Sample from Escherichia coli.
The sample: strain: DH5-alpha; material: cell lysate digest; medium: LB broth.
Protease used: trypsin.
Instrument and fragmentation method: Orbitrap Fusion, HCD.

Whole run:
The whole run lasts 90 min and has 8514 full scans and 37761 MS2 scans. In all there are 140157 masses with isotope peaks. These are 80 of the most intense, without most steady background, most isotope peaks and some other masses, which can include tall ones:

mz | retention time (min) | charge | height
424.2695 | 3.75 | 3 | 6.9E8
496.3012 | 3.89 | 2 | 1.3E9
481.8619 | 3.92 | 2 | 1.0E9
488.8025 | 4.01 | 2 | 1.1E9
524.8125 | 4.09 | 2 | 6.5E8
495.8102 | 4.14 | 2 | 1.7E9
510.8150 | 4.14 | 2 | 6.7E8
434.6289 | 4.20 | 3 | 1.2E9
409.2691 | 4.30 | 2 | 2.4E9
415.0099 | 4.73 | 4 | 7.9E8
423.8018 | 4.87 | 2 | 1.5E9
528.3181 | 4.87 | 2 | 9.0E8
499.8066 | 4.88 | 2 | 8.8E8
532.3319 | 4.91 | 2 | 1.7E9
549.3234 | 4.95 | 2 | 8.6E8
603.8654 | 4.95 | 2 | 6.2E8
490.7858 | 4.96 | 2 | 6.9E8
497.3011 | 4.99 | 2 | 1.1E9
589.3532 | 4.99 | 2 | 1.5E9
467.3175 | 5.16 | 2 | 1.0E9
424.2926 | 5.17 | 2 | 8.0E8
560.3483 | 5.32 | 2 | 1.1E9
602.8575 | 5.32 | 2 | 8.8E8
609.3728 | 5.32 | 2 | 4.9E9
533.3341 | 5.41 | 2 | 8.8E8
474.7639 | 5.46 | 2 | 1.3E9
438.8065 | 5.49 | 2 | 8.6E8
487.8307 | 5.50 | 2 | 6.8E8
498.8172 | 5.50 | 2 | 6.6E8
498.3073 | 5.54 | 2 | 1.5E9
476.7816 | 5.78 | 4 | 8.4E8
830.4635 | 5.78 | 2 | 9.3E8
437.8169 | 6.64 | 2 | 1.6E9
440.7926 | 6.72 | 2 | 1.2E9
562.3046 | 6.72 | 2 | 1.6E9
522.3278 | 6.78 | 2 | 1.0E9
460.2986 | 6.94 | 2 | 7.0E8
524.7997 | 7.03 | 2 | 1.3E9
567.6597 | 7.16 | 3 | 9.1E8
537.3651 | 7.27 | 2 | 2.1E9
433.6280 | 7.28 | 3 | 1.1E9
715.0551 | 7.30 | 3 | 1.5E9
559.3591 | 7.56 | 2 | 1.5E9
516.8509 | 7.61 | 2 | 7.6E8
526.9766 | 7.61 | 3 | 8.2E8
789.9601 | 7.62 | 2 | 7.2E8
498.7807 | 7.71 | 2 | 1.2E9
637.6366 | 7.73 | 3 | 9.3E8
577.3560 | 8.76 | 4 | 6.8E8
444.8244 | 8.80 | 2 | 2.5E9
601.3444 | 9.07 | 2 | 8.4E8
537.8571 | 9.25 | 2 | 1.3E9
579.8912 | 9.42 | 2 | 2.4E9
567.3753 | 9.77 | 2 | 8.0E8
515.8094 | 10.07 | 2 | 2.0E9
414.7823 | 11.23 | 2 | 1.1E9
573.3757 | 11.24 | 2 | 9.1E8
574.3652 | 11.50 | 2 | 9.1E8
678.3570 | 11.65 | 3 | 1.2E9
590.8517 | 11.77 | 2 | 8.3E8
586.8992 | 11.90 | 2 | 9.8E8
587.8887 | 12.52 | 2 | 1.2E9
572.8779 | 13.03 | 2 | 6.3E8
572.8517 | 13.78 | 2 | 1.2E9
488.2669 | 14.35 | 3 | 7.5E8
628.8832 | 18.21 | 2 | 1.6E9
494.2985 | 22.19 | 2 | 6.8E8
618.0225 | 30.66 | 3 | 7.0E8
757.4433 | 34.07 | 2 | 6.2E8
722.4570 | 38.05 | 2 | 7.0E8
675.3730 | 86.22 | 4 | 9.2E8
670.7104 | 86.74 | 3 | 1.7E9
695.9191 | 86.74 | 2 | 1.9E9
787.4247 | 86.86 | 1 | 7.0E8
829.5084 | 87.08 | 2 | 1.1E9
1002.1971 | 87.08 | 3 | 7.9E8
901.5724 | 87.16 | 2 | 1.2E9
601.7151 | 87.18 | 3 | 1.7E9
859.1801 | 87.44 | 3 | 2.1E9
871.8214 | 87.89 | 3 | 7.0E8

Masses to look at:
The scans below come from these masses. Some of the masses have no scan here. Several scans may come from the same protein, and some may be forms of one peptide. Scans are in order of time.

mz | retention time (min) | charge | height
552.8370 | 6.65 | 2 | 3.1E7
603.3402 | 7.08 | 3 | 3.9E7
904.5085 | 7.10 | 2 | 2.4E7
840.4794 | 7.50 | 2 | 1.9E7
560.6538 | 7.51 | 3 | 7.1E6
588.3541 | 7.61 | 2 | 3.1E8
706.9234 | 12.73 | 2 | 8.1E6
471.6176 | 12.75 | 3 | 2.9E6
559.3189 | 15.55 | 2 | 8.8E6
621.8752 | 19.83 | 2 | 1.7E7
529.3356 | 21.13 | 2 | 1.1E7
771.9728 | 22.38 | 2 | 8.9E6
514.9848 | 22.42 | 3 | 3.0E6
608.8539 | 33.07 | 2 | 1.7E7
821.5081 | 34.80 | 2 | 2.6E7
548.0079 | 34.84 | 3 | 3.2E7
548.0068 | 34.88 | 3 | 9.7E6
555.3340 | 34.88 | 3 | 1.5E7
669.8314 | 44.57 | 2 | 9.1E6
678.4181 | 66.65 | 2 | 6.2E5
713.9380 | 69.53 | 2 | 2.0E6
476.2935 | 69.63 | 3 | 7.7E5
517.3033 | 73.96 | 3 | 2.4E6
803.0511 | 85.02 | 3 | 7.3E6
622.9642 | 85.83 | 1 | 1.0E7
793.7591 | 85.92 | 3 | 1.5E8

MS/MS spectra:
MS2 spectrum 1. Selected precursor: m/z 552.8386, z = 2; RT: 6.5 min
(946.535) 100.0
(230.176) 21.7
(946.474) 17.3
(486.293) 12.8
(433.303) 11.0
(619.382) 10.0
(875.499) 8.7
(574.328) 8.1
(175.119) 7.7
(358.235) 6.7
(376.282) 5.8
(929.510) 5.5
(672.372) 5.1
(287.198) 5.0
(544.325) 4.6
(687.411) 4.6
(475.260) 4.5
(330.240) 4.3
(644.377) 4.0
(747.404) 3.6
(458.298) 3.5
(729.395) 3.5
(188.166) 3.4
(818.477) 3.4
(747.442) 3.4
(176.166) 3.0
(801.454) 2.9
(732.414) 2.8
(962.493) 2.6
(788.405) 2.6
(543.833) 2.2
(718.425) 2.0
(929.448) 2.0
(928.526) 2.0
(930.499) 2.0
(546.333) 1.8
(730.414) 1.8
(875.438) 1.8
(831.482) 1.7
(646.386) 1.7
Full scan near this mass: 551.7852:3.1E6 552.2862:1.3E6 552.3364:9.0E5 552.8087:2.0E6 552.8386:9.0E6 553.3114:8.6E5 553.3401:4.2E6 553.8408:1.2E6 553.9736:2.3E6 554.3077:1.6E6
Ions assigned:
- y1, 175.119
- parent-H2O++, 543.833
- parent-NH3++, 544.325
- y5, 574.328
- y6, 687.411
- b5, 732.414
- b6, 831.482
Proposed peptide: [TMT6plex]-STISNVVR - 0.85
From: ATP synthase subunit alpha (atpA, P0ABB2)

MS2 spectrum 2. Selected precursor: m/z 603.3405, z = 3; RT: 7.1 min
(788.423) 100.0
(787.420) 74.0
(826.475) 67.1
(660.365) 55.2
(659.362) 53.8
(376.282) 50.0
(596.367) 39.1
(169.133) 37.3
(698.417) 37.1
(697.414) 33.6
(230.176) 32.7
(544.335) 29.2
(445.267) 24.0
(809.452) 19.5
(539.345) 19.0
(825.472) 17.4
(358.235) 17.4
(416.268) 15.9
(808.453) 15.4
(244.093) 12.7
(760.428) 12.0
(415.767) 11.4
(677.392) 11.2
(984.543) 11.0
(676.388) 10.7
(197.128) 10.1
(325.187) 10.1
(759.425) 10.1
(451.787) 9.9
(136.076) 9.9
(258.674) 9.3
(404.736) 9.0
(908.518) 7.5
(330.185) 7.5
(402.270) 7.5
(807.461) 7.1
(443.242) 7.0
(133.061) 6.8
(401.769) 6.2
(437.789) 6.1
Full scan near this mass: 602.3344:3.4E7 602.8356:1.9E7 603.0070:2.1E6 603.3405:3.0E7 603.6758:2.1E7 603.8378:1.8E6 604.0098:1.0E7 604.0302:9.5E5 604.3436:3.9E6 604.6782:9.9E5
Ions assigned:
- immonium Y, 136.076
- b1, 358.235
- y1, 376.282
- b2, 445.267
- y2, 539.345
- b3, 544.335
- y3, 596.367
- b4, 659.362
- y4, 697.414
- a5, 759.425
- b5, 787.420
- y5-H2O, 807.461
- y5-NH3, 808.453
- y5, 825.472
Proposed peptide: [TMT6plex]-QSVDQPVQTGYK[TMT6plex] - 0.99
From: ATP synthase subunit alpha (atpA, P0ABB2)

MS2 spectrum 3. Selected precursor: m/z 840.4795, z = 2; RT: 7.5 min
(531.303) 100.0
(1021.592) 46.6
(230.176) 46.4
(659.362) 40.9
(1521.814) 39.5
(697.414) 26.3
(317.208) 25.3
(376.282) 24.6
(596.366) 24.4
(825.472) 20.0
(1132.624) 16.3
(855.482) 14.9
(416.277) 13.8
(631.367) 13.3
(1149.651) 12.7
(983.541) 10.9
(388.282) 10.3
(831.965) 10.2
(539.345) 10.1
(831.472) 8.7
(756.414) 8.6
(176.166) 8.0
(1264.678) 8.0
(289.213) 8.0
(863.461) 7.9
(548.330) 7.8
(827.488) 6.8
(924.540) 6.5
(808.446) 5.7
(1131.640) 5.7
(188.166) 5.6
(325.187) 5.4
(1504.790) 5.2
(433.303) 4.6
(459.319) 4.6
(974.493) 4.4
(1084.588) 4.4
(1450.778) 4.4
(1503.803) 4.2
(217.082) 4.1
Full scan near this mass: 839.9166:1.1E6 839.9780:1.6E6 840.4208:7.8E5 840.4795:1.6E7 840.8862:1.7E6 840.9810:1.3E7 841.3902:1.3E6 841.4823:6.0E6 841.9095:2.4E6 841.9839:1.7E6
Compared with scan 2, this peptide measures about 128.06 Da lighter. The peaks in common include that scan's y1, y2, y3, y4 and y5. Moved by the same mass: scan 2's b2 to 317.208 (b1 here), b3 to 416.277 (b2 here), b4 to 531.303 (b3 here), b5 to 659.362 (b4 here).
Ions assigned:
- a1, 289.213
- b1, 317.208
- int. QPV, 325.187
- y1, 376.282
- a2, 388.282
- b2, 416.277
- b3, 531.303
- y2, 539.345
- y3, 596.366
- a4, 631.367
- b4, 659.362
- y4, 697.414
- b5, 756.414
- y5-NH3, 808.446
- y5, 825.472
- a6, 827.488
- parent-H2O++, 831.472
- parent-NH3++, 831.965
- b6, 855.482
- y6, 924.540
- b7, 983.541
- y7, 1021.592
- b8, 1084.588
- y8-H2O, 1131.640
- y8-NH3, 1132.624
- y8, 1149.651
- y9, 1264.678
Proposed peptide: [TMT6plex]-SVDQPVQTGYK[TMT6plex] - 0.99
From: ATP synthase subunit alpha (atpA, P0ABB2)

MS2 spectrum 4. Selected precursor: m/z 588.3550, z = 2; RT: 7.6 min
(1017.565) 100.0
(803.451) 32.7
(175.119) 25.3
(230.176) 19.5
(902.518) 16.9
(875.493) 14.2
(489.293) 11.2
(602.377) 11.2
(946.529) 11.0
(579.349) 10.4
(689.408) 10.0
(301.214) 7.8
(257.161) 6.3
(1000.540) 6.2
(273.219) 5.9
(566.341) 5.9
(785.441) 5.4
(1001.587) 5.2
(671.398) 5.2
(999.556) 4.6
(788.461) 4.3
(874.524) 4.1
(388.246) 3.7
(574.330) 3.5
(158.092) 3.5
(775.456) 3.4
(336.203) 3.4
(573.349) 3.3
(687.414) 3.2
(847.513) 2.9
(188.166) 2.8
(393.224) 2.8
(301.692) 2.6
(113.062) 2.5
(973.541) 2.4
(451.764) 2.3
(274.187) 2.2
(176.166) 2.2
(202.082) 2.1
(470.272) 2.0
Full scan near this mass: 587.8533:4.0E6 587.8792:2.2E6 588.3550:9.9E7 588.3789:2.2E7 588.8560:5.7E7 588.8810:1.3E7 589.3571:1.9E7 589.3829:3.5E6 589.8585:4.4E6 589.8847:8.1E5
Against scan 1, the neutral mass is about 71.03 Da heavier. Recurring here: scan 1's y1, y5 and y6. Moved by the same mass: scan 1's b5 to 803.451 (b6 here), b6 to 902.518 (b7 here).
Ions assigned:
- y1-NH3, 158.092
- y1, 175.119
- int. SN, 202.082
- y2-NH3, 257.161
- y2, 274.187
- b2, 388.246
- y4-NH3, 470.272
- b3, 489.293
- y5, 574.330
- parent-H2O++, 579.349
- b4, 602.377
- b5-H2O, 671.398
- y6, 687.414
- b5, 689.408
- a6, 775.456
- b6-H2O, 785.441
- y7, 788.461
- b6, 803.451
- a7, 874.524
- y8, 875.493
- b7, 902.518
- b8, 1001.587
Proposed peptide: [TMT6plex]-ASTISNVVR - 0.99
From: ATP synthase subunit alpha (atpA, P0ABB2)

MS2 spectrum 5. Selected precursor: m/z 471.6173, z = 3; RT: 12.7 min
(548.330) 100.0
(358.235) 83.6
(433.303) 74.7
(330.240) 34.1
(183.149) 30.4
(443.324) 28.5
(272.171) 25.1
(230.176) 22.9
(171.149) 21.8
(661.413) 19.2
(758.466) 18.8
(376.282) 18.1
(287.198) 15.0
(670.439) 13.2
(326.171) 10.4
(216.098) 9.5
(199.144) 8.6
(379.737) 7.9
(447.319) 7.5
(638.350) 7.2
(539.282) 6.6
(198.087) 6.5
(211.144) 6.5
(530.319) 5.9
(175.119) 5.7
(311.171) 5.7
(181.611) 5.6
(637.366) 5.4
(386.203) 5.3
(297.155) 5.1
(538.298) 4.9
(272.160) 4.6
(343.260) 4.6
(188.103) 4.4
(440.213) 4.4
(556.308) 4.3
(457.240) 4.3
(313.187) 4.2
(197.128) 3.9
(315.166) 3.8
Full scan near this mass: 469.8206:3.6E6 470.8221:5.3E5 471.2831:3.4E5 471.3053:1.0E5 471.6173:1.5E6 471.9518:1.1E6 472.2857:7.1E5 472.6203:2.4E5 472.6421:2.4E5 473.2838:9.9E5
Ions assigned:
- a2, 171.149
- int. PI-CO, 183.149
- int. NT-CO, 188.103
- int. NT-H2O, 198.087
- b2, 199.144
- int. PI, 211.144
- int. NT, 216.098
- int. TLG, 272.160
- int. VNT-H2O, 297.155
- b3, 313.187
- int. VNT, 315.166
- int. PID, 326.171
- y1, 376.282
- y5++, 379.737
- y2, 433.303
- y3-H2O, 530.319
- y3, 548.330
- b7-H2O, 637.366
- b7-NH3, 638.350
- y4, 661.413
- y5, 758.466
Proposed peptide: VVNTLGAPIDGK[TMT6plex] - 0.99
From: ATP synthase subunit alpha (atpA, P0ABB2)

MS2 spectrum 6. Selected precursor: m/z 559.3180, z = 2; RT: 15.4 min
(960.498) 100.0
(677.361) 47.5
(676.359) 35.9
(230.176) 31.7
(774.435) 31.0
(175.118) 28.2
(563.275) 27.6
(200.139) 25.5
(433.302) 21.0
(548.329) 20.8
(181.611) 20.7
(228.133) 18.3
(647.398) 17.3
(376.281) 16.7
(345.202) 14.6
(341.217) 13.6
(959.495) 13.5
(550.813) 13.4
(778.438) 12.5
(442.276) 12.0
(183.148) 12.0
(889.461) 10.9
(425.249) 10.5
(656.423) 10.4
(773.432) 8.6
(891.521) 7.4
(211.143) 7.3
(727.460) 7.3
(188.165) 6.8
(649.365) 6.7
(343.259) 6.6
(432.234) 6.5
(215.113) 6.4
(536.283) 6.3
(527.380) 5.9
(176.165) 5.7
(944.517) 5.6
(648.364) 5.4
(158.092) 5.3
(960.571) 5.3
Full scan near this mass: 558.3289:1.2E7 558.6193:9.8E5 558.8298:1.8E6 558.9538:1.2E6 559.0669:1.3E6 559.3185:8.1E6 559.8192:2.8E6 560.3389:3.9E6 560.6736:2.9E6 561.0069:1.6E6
Ions assigned:
- y1-NH3, 158.092
- y1, 175.118
- y2-NH3, 215.113
- b1, 345.202
- y4-NH3, 425.249
- b2, 432.234
- y4, 442.276
- parent-NH3++, 550.813
- b3, 563.275
- a4, 648.364
- b4, 676.359
- y7, 773.432
Proposed peptide: [TMT6plex]-DSMIPIGR - 0.98
From: ATP synthase subunit alpha (atpA, P0ABB2)

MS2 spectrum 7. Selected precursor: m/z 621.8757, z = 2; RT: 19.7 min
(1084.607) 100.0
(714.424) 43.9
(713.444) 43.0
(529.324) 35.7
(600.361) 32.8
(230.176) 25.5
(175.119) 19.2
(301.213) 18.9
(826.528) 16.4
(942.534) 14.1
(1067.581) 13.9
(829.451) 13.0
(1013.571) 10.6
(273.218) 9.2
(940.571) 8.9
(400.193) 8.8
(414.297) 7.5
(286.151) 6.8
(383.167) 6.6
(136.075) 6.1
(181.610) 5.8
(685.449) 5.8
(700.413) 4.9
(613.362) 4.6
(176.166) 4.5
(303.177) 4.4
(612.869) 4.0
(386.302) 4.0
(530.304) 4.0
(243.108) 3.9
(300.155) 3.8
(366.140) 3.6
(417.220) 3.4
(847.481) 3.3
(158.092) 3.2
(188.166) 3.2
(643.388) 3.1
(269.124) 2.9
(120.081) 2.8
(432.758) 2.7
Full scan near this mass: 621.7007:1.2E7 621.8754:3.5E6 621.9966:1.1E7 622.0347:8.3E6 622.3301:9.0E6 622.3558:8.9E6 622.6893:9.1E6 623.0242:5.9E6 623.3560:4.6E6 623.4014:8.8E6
Ions assigned:
- y1-NH3, 158.092
- y1, 175.119
- int. NQ, 243.108
- y2-NH3, 286.151
- int. IDA, 300.155
- y2, 303.177
- y3-NH3, 400.193
- y3, 417.220
- y4, 530.304
- b4, 600.361
- parent-H2O++, 612.869
- parent-NH3++, 613.362
- y5, 643.388
- b5, 713.444
- y6, 714.424
- b6, 826.528
- y7, 829.451
- b7, 940.571
- y8, 942.534
Proposed peptide: [TMT6plex]-AIDAIINQR - 0.99
From: ATP synthase subunit alpha (atpA, P0ABB2)

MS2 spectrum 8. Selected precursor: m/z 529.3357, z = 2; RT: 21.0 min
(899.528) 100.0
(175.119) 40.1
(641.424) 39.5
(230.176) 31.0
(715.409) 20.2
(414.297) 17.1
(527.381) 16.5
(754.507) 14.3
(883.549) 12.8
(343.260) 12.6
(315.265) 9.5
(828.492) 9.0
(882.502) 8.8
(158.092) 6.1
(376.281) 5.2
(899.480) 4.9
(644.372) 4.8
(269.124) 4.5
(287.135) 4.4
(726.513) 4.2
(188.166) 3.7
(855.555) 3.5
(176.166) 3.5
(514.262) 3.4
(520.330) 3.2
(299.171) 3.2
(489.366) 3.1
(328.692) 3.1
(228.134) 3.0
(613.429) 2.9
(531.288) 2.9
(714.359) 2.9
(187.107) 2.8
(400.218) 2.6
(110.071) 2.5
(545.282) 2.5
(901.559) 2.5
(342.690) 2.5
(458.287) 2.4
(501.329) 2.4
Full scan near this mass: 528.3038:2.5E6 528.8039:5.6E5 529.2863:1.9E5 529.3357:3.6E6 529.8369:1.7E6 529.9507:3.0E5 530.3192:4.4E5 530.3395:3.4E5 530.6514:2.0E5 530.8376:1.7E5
Ions assigned:
- y1-NH3, 158.092
- y1, 175.119
- int. LN, 228.134
- y2-NH3, 287.135
- int. ALN, 299.171
- a1, 315.265
- b1, 343.260
- y3-NH3, 400.218
- b2, 414.297
- y4-NH3, 514.262
- parent-H2O++, 520.330
- b3, 527.381
- y4, 531.288
- a4, 613.429
- b4, 641.424
- y5, 644.372
- y6, 715.409
- a5, 726.513
- b5, 754.507
- a6, 855.555
- b6, 883.549
Proposed peptide: [TMT6plex]-IALNLER - 0.99
From: ATP synthase subunit alpha (atpA, P0ABB2) (or a close relative)

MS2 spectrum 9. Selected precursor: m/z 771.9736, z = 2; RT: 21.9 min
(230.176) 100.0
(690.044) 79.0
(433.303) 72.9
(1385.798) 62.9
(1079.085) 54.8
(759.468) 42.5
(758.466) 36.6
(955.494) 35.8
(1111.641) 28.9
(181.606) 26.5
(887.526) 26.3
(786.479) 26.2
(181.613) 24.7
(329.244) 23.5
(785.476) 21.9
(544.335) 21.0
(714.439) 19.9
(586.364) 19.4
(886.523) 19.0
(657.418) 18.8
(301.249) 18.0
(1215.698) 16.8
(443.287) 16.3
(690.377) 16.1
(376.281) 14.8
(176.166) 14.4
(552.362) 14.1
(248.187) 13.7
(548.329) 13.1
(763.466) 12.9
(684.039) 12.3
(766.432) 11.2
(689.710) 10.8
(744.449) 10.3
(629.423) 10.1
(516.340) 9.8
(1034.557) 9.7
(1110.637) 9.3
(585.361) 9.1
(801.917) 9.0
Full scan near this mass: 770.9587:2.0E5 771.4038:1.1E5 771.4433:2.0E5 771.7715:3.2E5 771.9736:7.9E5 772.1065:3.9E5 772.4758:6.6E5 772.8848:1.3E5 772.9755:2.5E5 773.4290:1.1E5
Relative to scan 5, the neutral mass is about 130.10 Da heavier. Shared peaks include scan 5's y1, y2, y3 and y5. Shifted by that mass: that scan's b2 to 329.244 (b1 here), b3 to 443.287 (b2 here).
Ions assigned:
- a1, 301.249
- b1, 329.244
- y1, 376.281
- y2, 433.303
- b2, 443.287
- a3, 516.340
- b3, 544.335
- y3, 548.329
- a4, 629.423
- b4, 657.418
- b5, 714.439
- y5, 758.466
- parent-NH3++, 763.466
- b6, 785.476
- y7, 886.523
- b9, 1110.637
Proposed peptide: [TMT6plex]-VNTLGAPIDGK[TMT6plex] - 0.99
From: ATP synthase subunit alpha (atpA, P0ABB2)

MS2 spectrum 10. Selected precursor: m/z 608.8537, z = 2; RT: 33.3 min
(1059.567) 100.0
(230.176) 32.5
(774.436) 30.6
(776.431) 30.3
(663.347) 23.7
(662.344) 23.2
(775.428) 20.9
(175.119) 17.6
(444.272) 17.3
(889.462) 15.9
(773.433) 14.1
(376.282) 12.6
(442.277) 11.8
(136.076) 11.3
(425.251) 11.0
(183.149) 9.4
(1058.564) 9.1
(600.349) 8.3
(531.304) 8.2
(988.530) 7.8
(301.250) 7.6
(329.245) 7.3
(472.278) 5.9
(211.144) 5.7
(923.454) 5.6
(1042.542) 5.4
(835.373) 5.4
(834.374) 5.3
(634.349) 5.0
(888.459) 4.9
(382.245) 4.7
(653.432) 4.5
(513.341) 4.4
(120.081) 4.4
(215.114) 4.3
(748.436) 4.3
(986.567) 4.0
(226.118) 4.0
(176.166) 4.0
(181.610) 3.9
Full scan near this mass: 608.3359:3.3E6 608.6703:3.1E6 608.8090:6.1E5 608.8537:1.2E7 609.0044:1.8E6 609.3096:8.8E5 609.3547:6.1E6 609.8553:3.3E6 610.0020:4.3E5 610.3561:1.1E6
Against scan 6, the neutral mass is about 99.07 Da heavier. The peaks in common include that scan's y1, y4 and y7. Moved by the same mass: that scan's b1 to 444.272 (b2 here), b2 to 531.304 (b3 here), b3 to 662.344 (b4 here), b4 to 775.428 (b5 here).
Ions assigned:
- y1, 175.119
- y2-NH3, 215.114
- a1, 301.250
- b1, 329.245
- y4-NH3, 425.251
- y4, 442.277
- b2, 444.272
- b3, 531.304
- parent-NH3++, 600.349
- a4, 634.349
- b4, 662.344
- y7, 773.433
- b5, 775.428
- y8, 888.459
Proposed peptide: [TMT6plex]-VDSMIPIGR - 0.99
From: ATP synthase subunit alpha (atpA, P0ABB2)

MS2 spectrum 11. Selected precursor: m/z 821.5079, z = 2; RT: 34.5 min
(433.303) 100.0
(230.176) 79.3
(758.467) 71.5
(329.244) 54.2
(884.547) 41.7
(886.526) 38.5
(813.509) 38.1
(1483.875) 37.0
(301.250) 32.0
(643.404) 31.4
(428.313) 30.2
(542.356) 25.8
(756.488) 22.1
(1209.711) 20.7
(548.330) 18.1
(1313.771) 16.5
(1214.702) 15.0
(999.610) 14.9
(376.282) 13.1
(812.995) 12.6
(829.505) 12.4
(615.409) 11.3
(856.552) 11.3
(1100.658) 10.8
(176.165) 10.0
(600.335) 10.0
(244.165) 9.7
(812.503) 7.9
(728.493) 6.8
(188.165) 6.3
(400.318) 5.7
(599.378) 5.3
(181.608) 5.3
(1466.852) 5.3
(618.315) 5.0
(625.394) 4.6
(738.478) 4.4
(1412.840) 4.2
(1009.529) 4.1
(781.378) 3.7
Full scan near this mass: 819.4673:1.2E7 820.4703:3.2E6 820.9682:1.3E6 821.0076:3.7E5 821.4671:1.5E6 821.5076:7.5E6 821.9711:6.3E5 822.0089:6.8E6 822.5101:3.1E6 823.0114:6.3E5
Relative to scan 5, this peptide measures about 229.17 Da heavier. Shared peaks include scan 5's y1, y2, y3 and y5. Shifted by that mass: scan 5's b2 to 428.313, b3 to 542.356.
Ions assigned:
- a1, 301.250
- b1, 329.244
- y1, 376.282
- a2, 400.318
- b2, 428.313
- y2, 433.303
- b3, 542.356
- y3, 548.330
- a4, 615.409
- b4-H2O, 625.394
- b4, 643.404
- a5, 728.493
- b5-H2O, 738.478
- b5, 756.488
- y5, 758.467
- parent-H2O++, 812.503
- parent-NH3++, 812.995
- b6, 813.509
- y6, 829.505
- a7, 856.552
- b7, 884.547
- y7, 886.526
- y8, 999.610
- y9, 1100.658
- b10, 1209.711
- y10, 1214.702
- y11, 1313.771
Proposed peptide: [TMT6plex]-VVNTLGAPIDGK[TMT6plex] - 0.99
From: ATP synthase subunit alpha (atpA, P0ABB2)

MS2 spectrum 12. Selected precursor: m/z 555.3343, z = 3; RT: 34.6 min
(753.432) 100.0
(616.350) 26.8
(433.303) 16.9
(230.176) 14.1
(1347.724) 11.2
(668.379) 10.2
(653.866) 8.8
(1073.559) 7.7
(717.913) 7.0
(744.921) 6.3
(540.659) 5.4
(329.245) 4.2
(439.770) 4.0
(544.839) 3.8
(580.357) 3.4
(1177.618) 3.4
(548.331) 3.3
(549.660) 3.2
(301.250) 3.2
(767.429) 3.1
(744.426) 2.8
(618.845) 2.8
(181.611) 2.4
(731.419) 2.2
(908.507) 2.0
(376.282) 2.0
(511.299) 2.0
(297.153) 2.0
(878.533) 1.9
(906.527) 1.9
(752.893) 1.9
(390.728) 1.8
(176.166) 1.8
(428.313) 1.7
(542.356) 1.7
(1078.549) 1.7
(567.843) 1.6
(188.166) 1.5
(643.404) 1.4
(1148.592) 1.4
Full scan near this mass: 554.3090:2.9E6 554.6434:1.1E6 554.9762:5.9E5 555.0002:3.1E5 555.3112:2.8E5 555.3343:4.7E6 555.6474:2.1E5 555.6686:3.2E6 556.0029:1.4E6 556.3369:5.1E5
Against scan 11, the neutral mass is about 21.98 Da heavier. Shared peaks include scan 11's b1, b2, b3, b4, y1 and y2. Moved by the same mass: that scan's y7 to 908.507.
Ions assigned:
- a1, 301.250
- b1, 329.245
- y1, 376.282
- y5++, 390.728
- b2, 428.313
- y2, 433.303
- y8++, 511.299
- b3, 542.356
- parent-NH3+++, 549.660
- y10++, 618.845
- b4, 643.404
- y11++, 668.379
- y7, 908.507
Proposed peptide: [TMT6plex]-VVNTLGAPIDGK[TMT6plex] and a sodium ion in place of a proton (+21.982 Da), position not fixed by the fragments - 0.90
From: ATP synthase subunit alpha (atpA, P0ABB2)

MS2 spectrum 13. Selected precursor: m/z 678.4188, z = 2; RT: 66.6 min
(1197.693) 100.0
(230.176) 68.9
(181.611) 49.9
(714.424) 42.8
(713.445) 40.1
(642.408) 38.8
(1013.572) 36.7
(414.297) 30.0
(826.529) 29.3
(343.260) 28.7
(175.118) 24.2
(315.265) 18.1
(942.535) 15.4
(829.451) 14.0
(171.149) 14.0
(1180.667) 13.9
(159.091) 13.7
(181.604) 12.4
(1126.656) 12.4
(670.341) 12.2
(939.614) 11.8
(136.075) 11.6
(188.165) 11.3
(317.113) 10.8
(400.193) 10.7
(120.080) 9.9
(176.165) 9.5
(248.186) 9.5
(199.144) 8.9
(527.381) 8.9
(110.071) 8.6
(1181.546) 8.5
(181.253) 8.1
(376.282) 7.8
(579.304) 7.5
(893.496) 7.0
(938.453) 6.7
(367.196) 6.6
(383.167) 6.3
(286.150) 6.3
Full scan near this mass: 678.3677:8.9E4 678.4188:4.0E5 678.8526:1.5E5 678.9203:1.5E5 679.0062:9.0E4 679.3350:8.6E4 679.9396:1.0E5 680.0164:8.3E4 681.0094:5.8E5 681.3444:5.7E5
Compared with scan 7, this peptide measures about 113.09 Da heavier. Recurring here: scan 7's y1, y6, y7 and y8. Moved by the same mass: that scan's b4 to 713.445 (b5 here), b5 to 826.529 (b6 here), b6 to 939.614 (b7 here).
Ions assigned:
- y1, 175.118
- y2-NH3, 286.150
- a1, 315.265
- b1, 343.260
- y3-NH3, 400.193
- b2, 414.297
- b3, 527.381
- b4, 642.408
- b5, 713.445
- y6, 714.424
- b6, 826.529
- y7, 829.451
- b7, 939.614
- y8, 942.535
- y9, 1013.572
Proposed peptide: [TMT6plex]-LAIDAIINQR - 0.99
From: ATP synthase subunit alpha (atpA, P0ABB2)

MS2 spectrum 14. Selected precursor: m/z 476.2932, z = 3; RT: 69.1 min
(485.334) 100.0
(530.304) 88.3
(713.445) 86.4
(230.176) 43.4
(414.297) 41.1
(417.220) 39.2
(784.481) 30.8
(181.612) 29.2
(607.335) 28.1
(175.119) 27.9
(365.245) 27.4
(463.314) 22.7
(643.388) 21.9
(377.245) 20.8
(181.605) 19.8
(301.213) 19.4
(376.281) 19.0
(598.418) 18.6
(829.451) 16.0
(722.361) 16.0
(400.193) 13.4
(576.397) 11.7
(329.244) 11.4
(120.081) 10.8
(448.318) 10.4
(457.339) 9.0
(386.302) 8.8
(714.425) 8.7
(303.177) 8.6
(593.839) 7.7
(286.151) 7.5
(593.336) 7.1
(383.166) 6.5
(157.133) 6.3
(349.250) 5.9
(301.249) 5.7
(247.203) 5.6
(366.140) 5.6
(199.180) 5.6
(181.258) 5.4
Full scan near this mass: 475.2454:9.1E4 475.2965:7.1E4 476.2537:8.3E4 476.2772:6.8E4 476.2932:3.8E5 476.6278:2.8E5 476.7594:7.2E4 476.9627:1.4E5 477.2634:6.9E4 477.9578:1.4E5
Against scan 13, this peptide measures about 71.03 Da heavier. Recurring here: that scan's y1, y6 and y7. Shifted by that mass: that scan's b1 to 414.297 (b2 here), b2 to 485.334 (b3 here), b3 to 598.418 (b4 here), b4 to 713.445 (b5 here), b5 to 784.481 (b6 here).
Ions assigned:
- y1, 175.119
- y2-NH3, 286.151
- y2, 303.177
- y3-NH3, 400.193
- b2, 414.297
- y3, 417.220
- a3, 457.339
- b3, 485.334
- y4, 530.304
- b4, 598.418
- y5, 643.388
- b5, 713.445
- y6, 714.425
- b6, 784.481
- y7, 829.451
Proposed peptide: [TMT6plex]-ALAIDAIINQR - 0.99
From: ATP synthase subunit alpha (atpA, P0ABB2)

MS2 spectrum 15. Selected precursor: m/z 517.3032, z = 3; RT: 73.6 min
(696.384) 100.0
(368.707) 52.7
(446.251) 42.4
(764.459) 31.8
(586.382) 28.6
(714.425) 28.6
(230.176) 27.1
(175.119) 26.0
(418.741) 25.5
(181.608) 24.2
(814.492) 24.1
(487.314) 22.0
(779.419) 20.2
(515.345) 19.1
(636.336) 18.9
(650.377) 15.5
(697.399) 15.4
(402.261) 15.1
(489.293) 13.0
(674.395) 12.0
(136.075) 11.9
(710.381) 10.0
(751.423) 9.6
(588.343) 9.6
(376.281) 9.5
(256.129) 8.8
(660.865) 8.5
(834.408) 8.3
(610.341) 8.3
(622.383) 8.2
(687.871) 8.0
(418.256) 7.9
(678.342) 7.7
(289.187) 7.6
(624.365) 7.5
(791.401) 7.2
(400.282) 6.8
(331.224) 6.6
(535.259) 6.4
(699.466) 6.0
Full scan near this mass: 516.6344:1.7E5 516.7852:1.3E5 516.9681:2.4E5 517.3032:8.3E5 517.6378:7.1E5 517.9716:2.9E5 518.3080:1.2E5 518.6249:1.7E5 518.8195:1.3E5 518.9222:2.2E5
Ions assigned:
- y1, 175.119
- b1, 331.224
- b2, 402.261
- b3, 515.345
- b4, 586.382
- y11++, 610.341
- y6-NH3, 697.399
- b5, 699.466
- y6, 714.425
- y7-NH3, 834.408
Proposed peptide: [TMT6plex]-TALAIDAIINQR + a sodium ion in place of a proton (+21.982 Da) (site open) - 0.90
From: ATP synthase subunit alpha (atpA, P0ABB2)

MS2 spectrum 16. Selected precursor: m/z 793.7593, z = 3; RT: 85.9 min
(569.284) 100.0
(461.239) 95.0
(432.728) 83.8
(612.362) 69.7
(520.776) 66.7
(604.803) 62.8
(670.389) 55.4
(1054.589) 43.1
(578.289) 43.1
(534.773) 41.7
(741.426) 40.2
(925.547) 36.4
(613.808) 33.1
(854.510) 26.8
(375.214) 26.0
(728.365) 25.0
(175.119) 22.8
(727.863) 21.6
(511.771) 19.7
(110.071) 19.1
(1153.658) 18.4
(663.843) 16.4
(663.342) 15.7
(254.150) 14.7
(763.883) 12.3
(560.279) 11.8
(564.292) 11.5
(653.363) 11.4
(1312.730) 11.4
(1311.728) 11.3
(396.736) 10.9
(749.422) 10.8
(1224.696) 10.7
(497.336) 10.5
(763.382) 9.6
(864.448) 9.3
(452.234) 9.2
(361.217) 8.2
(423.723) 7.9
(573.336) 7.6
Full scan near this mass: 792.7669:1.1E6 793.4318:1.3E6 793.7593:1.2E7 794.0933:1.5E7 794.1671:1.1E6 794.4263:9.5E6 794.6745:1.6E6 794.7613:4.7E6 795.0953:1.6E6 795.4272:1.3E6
Ions assigned:
- immonium H, 110.071
- y1, 175.119
- int. PGV, 254.150
- b5++, 375.214
- b6-H2O++, 423.723
- b6++, 432.728
- b7-H2O++, 452.234
- b7++, 461.239
- b3, 497.336
- b8++, 534.773
- b9-H2O++, 569.284
- y5, 573.336
- b9++, 578.289
- b10-H2O++, 604.803
- b4, 612.362
- b10++, 613.808
- y6-NH3, 653.363
- b11++, 663.342
- b11++ iso1, 663.843
- y6, 670.389
- b12++, 727.863
- b12++ iso1, 728.365
- y7, 741.426
- b5, 749.422
- b13++, 763.382
- b13++ iso1, 763.883
- y8, 854.510
- b6, 864.448
- y9, 925.547
- y10, 1054.589
- y11, 1153.658
- y12, 1224.696
- y13, 1311.728
- y13 iso1, 1312.730
Proposed peptide: [TMT6plex]-GPLDHDGFSAVEAIAPGVIER - 0.99
From: ATP synthase subunit alpha (atpA, P0ABB2)

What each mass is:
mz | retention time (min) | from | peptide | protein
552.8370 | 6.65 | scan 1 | [TMT6plex]-STISNVVR | atpA
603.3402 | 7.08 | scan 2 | [TMT6plex]-QSVDQPVQTGYK[TMT6plex] | atpA
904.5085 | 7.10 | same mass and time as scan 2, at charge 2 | [TMT6plex]-QSVDQPVQTGYK[TMT6plex] | atpA
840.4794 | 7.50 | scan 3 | [TMT6plex]-SVDQPVQTGYK[TMT6plex] | atpA
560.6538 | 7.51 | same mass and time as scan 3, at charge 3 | [TMT6plex]-SVDQPVQTGYK[TMT6plex] | atpA
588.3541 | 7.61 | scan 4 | [TMT6plex]-ASTISNVVR | atpA
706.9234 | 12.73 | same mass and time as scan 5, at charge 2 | VVNTLGAPIDGK[TMT6plex] | atpA
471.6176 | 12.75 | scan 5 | VVNTLGAPIDGK[TMT6plex] | atpA
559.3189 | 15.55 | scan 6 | [TMT6plex]-DSMIPIGR | atpA
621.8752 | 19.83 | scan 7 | [TMT6plex]-AIDAIINQR | atpA
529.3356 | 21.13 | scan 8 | [TMT6plex]-IALNLER | atpA (or a close relative)
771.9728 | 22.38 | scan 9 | [TMT6plex]-VNTLGAPIDGK[TMT6plex] | atpA
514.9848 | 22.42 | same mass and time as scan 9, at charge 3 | [TMT6plex]-VNTLGAPIDGK[TMT6plex] | atpA
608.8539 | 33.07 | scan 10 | [TMT6plex]-VDSMIPIGR | atpA
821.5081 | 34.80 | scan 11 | [TMT6plex]-VVNTLGAPIDGK[TMT6plex] | atpA
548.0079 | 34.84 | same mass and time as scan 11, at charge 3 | [TMT6plex]-VVNTLGAPIDGK[TMT6plex] | atpA
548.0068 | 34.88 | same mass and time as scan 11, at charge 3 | [TMT6plex]-VVNTLGAPIDGK[TMT6plex] | atpA
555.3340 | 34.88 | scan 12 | [TMT6plex]-VVNTLGAPIDGK[TMT6plex] with a sodium ion in place of a proton (+21.982 Da); the site is not settled | atpA
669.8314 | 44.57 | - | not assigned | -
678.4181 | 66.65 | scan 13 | [TMT6plex]-LAIDAIINQR | atpA
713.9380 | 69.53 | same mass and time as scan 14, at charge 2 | [TMT6plex]-ALAIDAIINQR | atpA
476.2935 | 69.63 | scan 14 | [TMT6plex]-ALAIDAIINQR | atpA
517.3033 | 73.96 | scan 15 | [TMT6plex]-TALAIDAIINQR, carrying a sodium ion in place of a proton (+21.982 Da) at an undetermined site | atpA
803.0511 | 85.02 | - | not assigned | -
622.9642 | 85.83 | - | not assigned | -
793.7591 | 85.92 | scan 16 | [TMT6plex]-GPLDHDGFSAVEAIAPGVIER | atpA

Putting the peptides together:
- Scans 1, 2, 3, 4, 5, 6, 7, 8, 9, 10, 11, 12, 13, 14, 15 and 16: 14 peptides of ATP synthase subunit alpha (atpA, P0ABB2). These scans cover residues 62-68, 107-151, 153-161, 176-187 and 202-210 of its 513 residues. 1 of the peptides could also come from a close relative.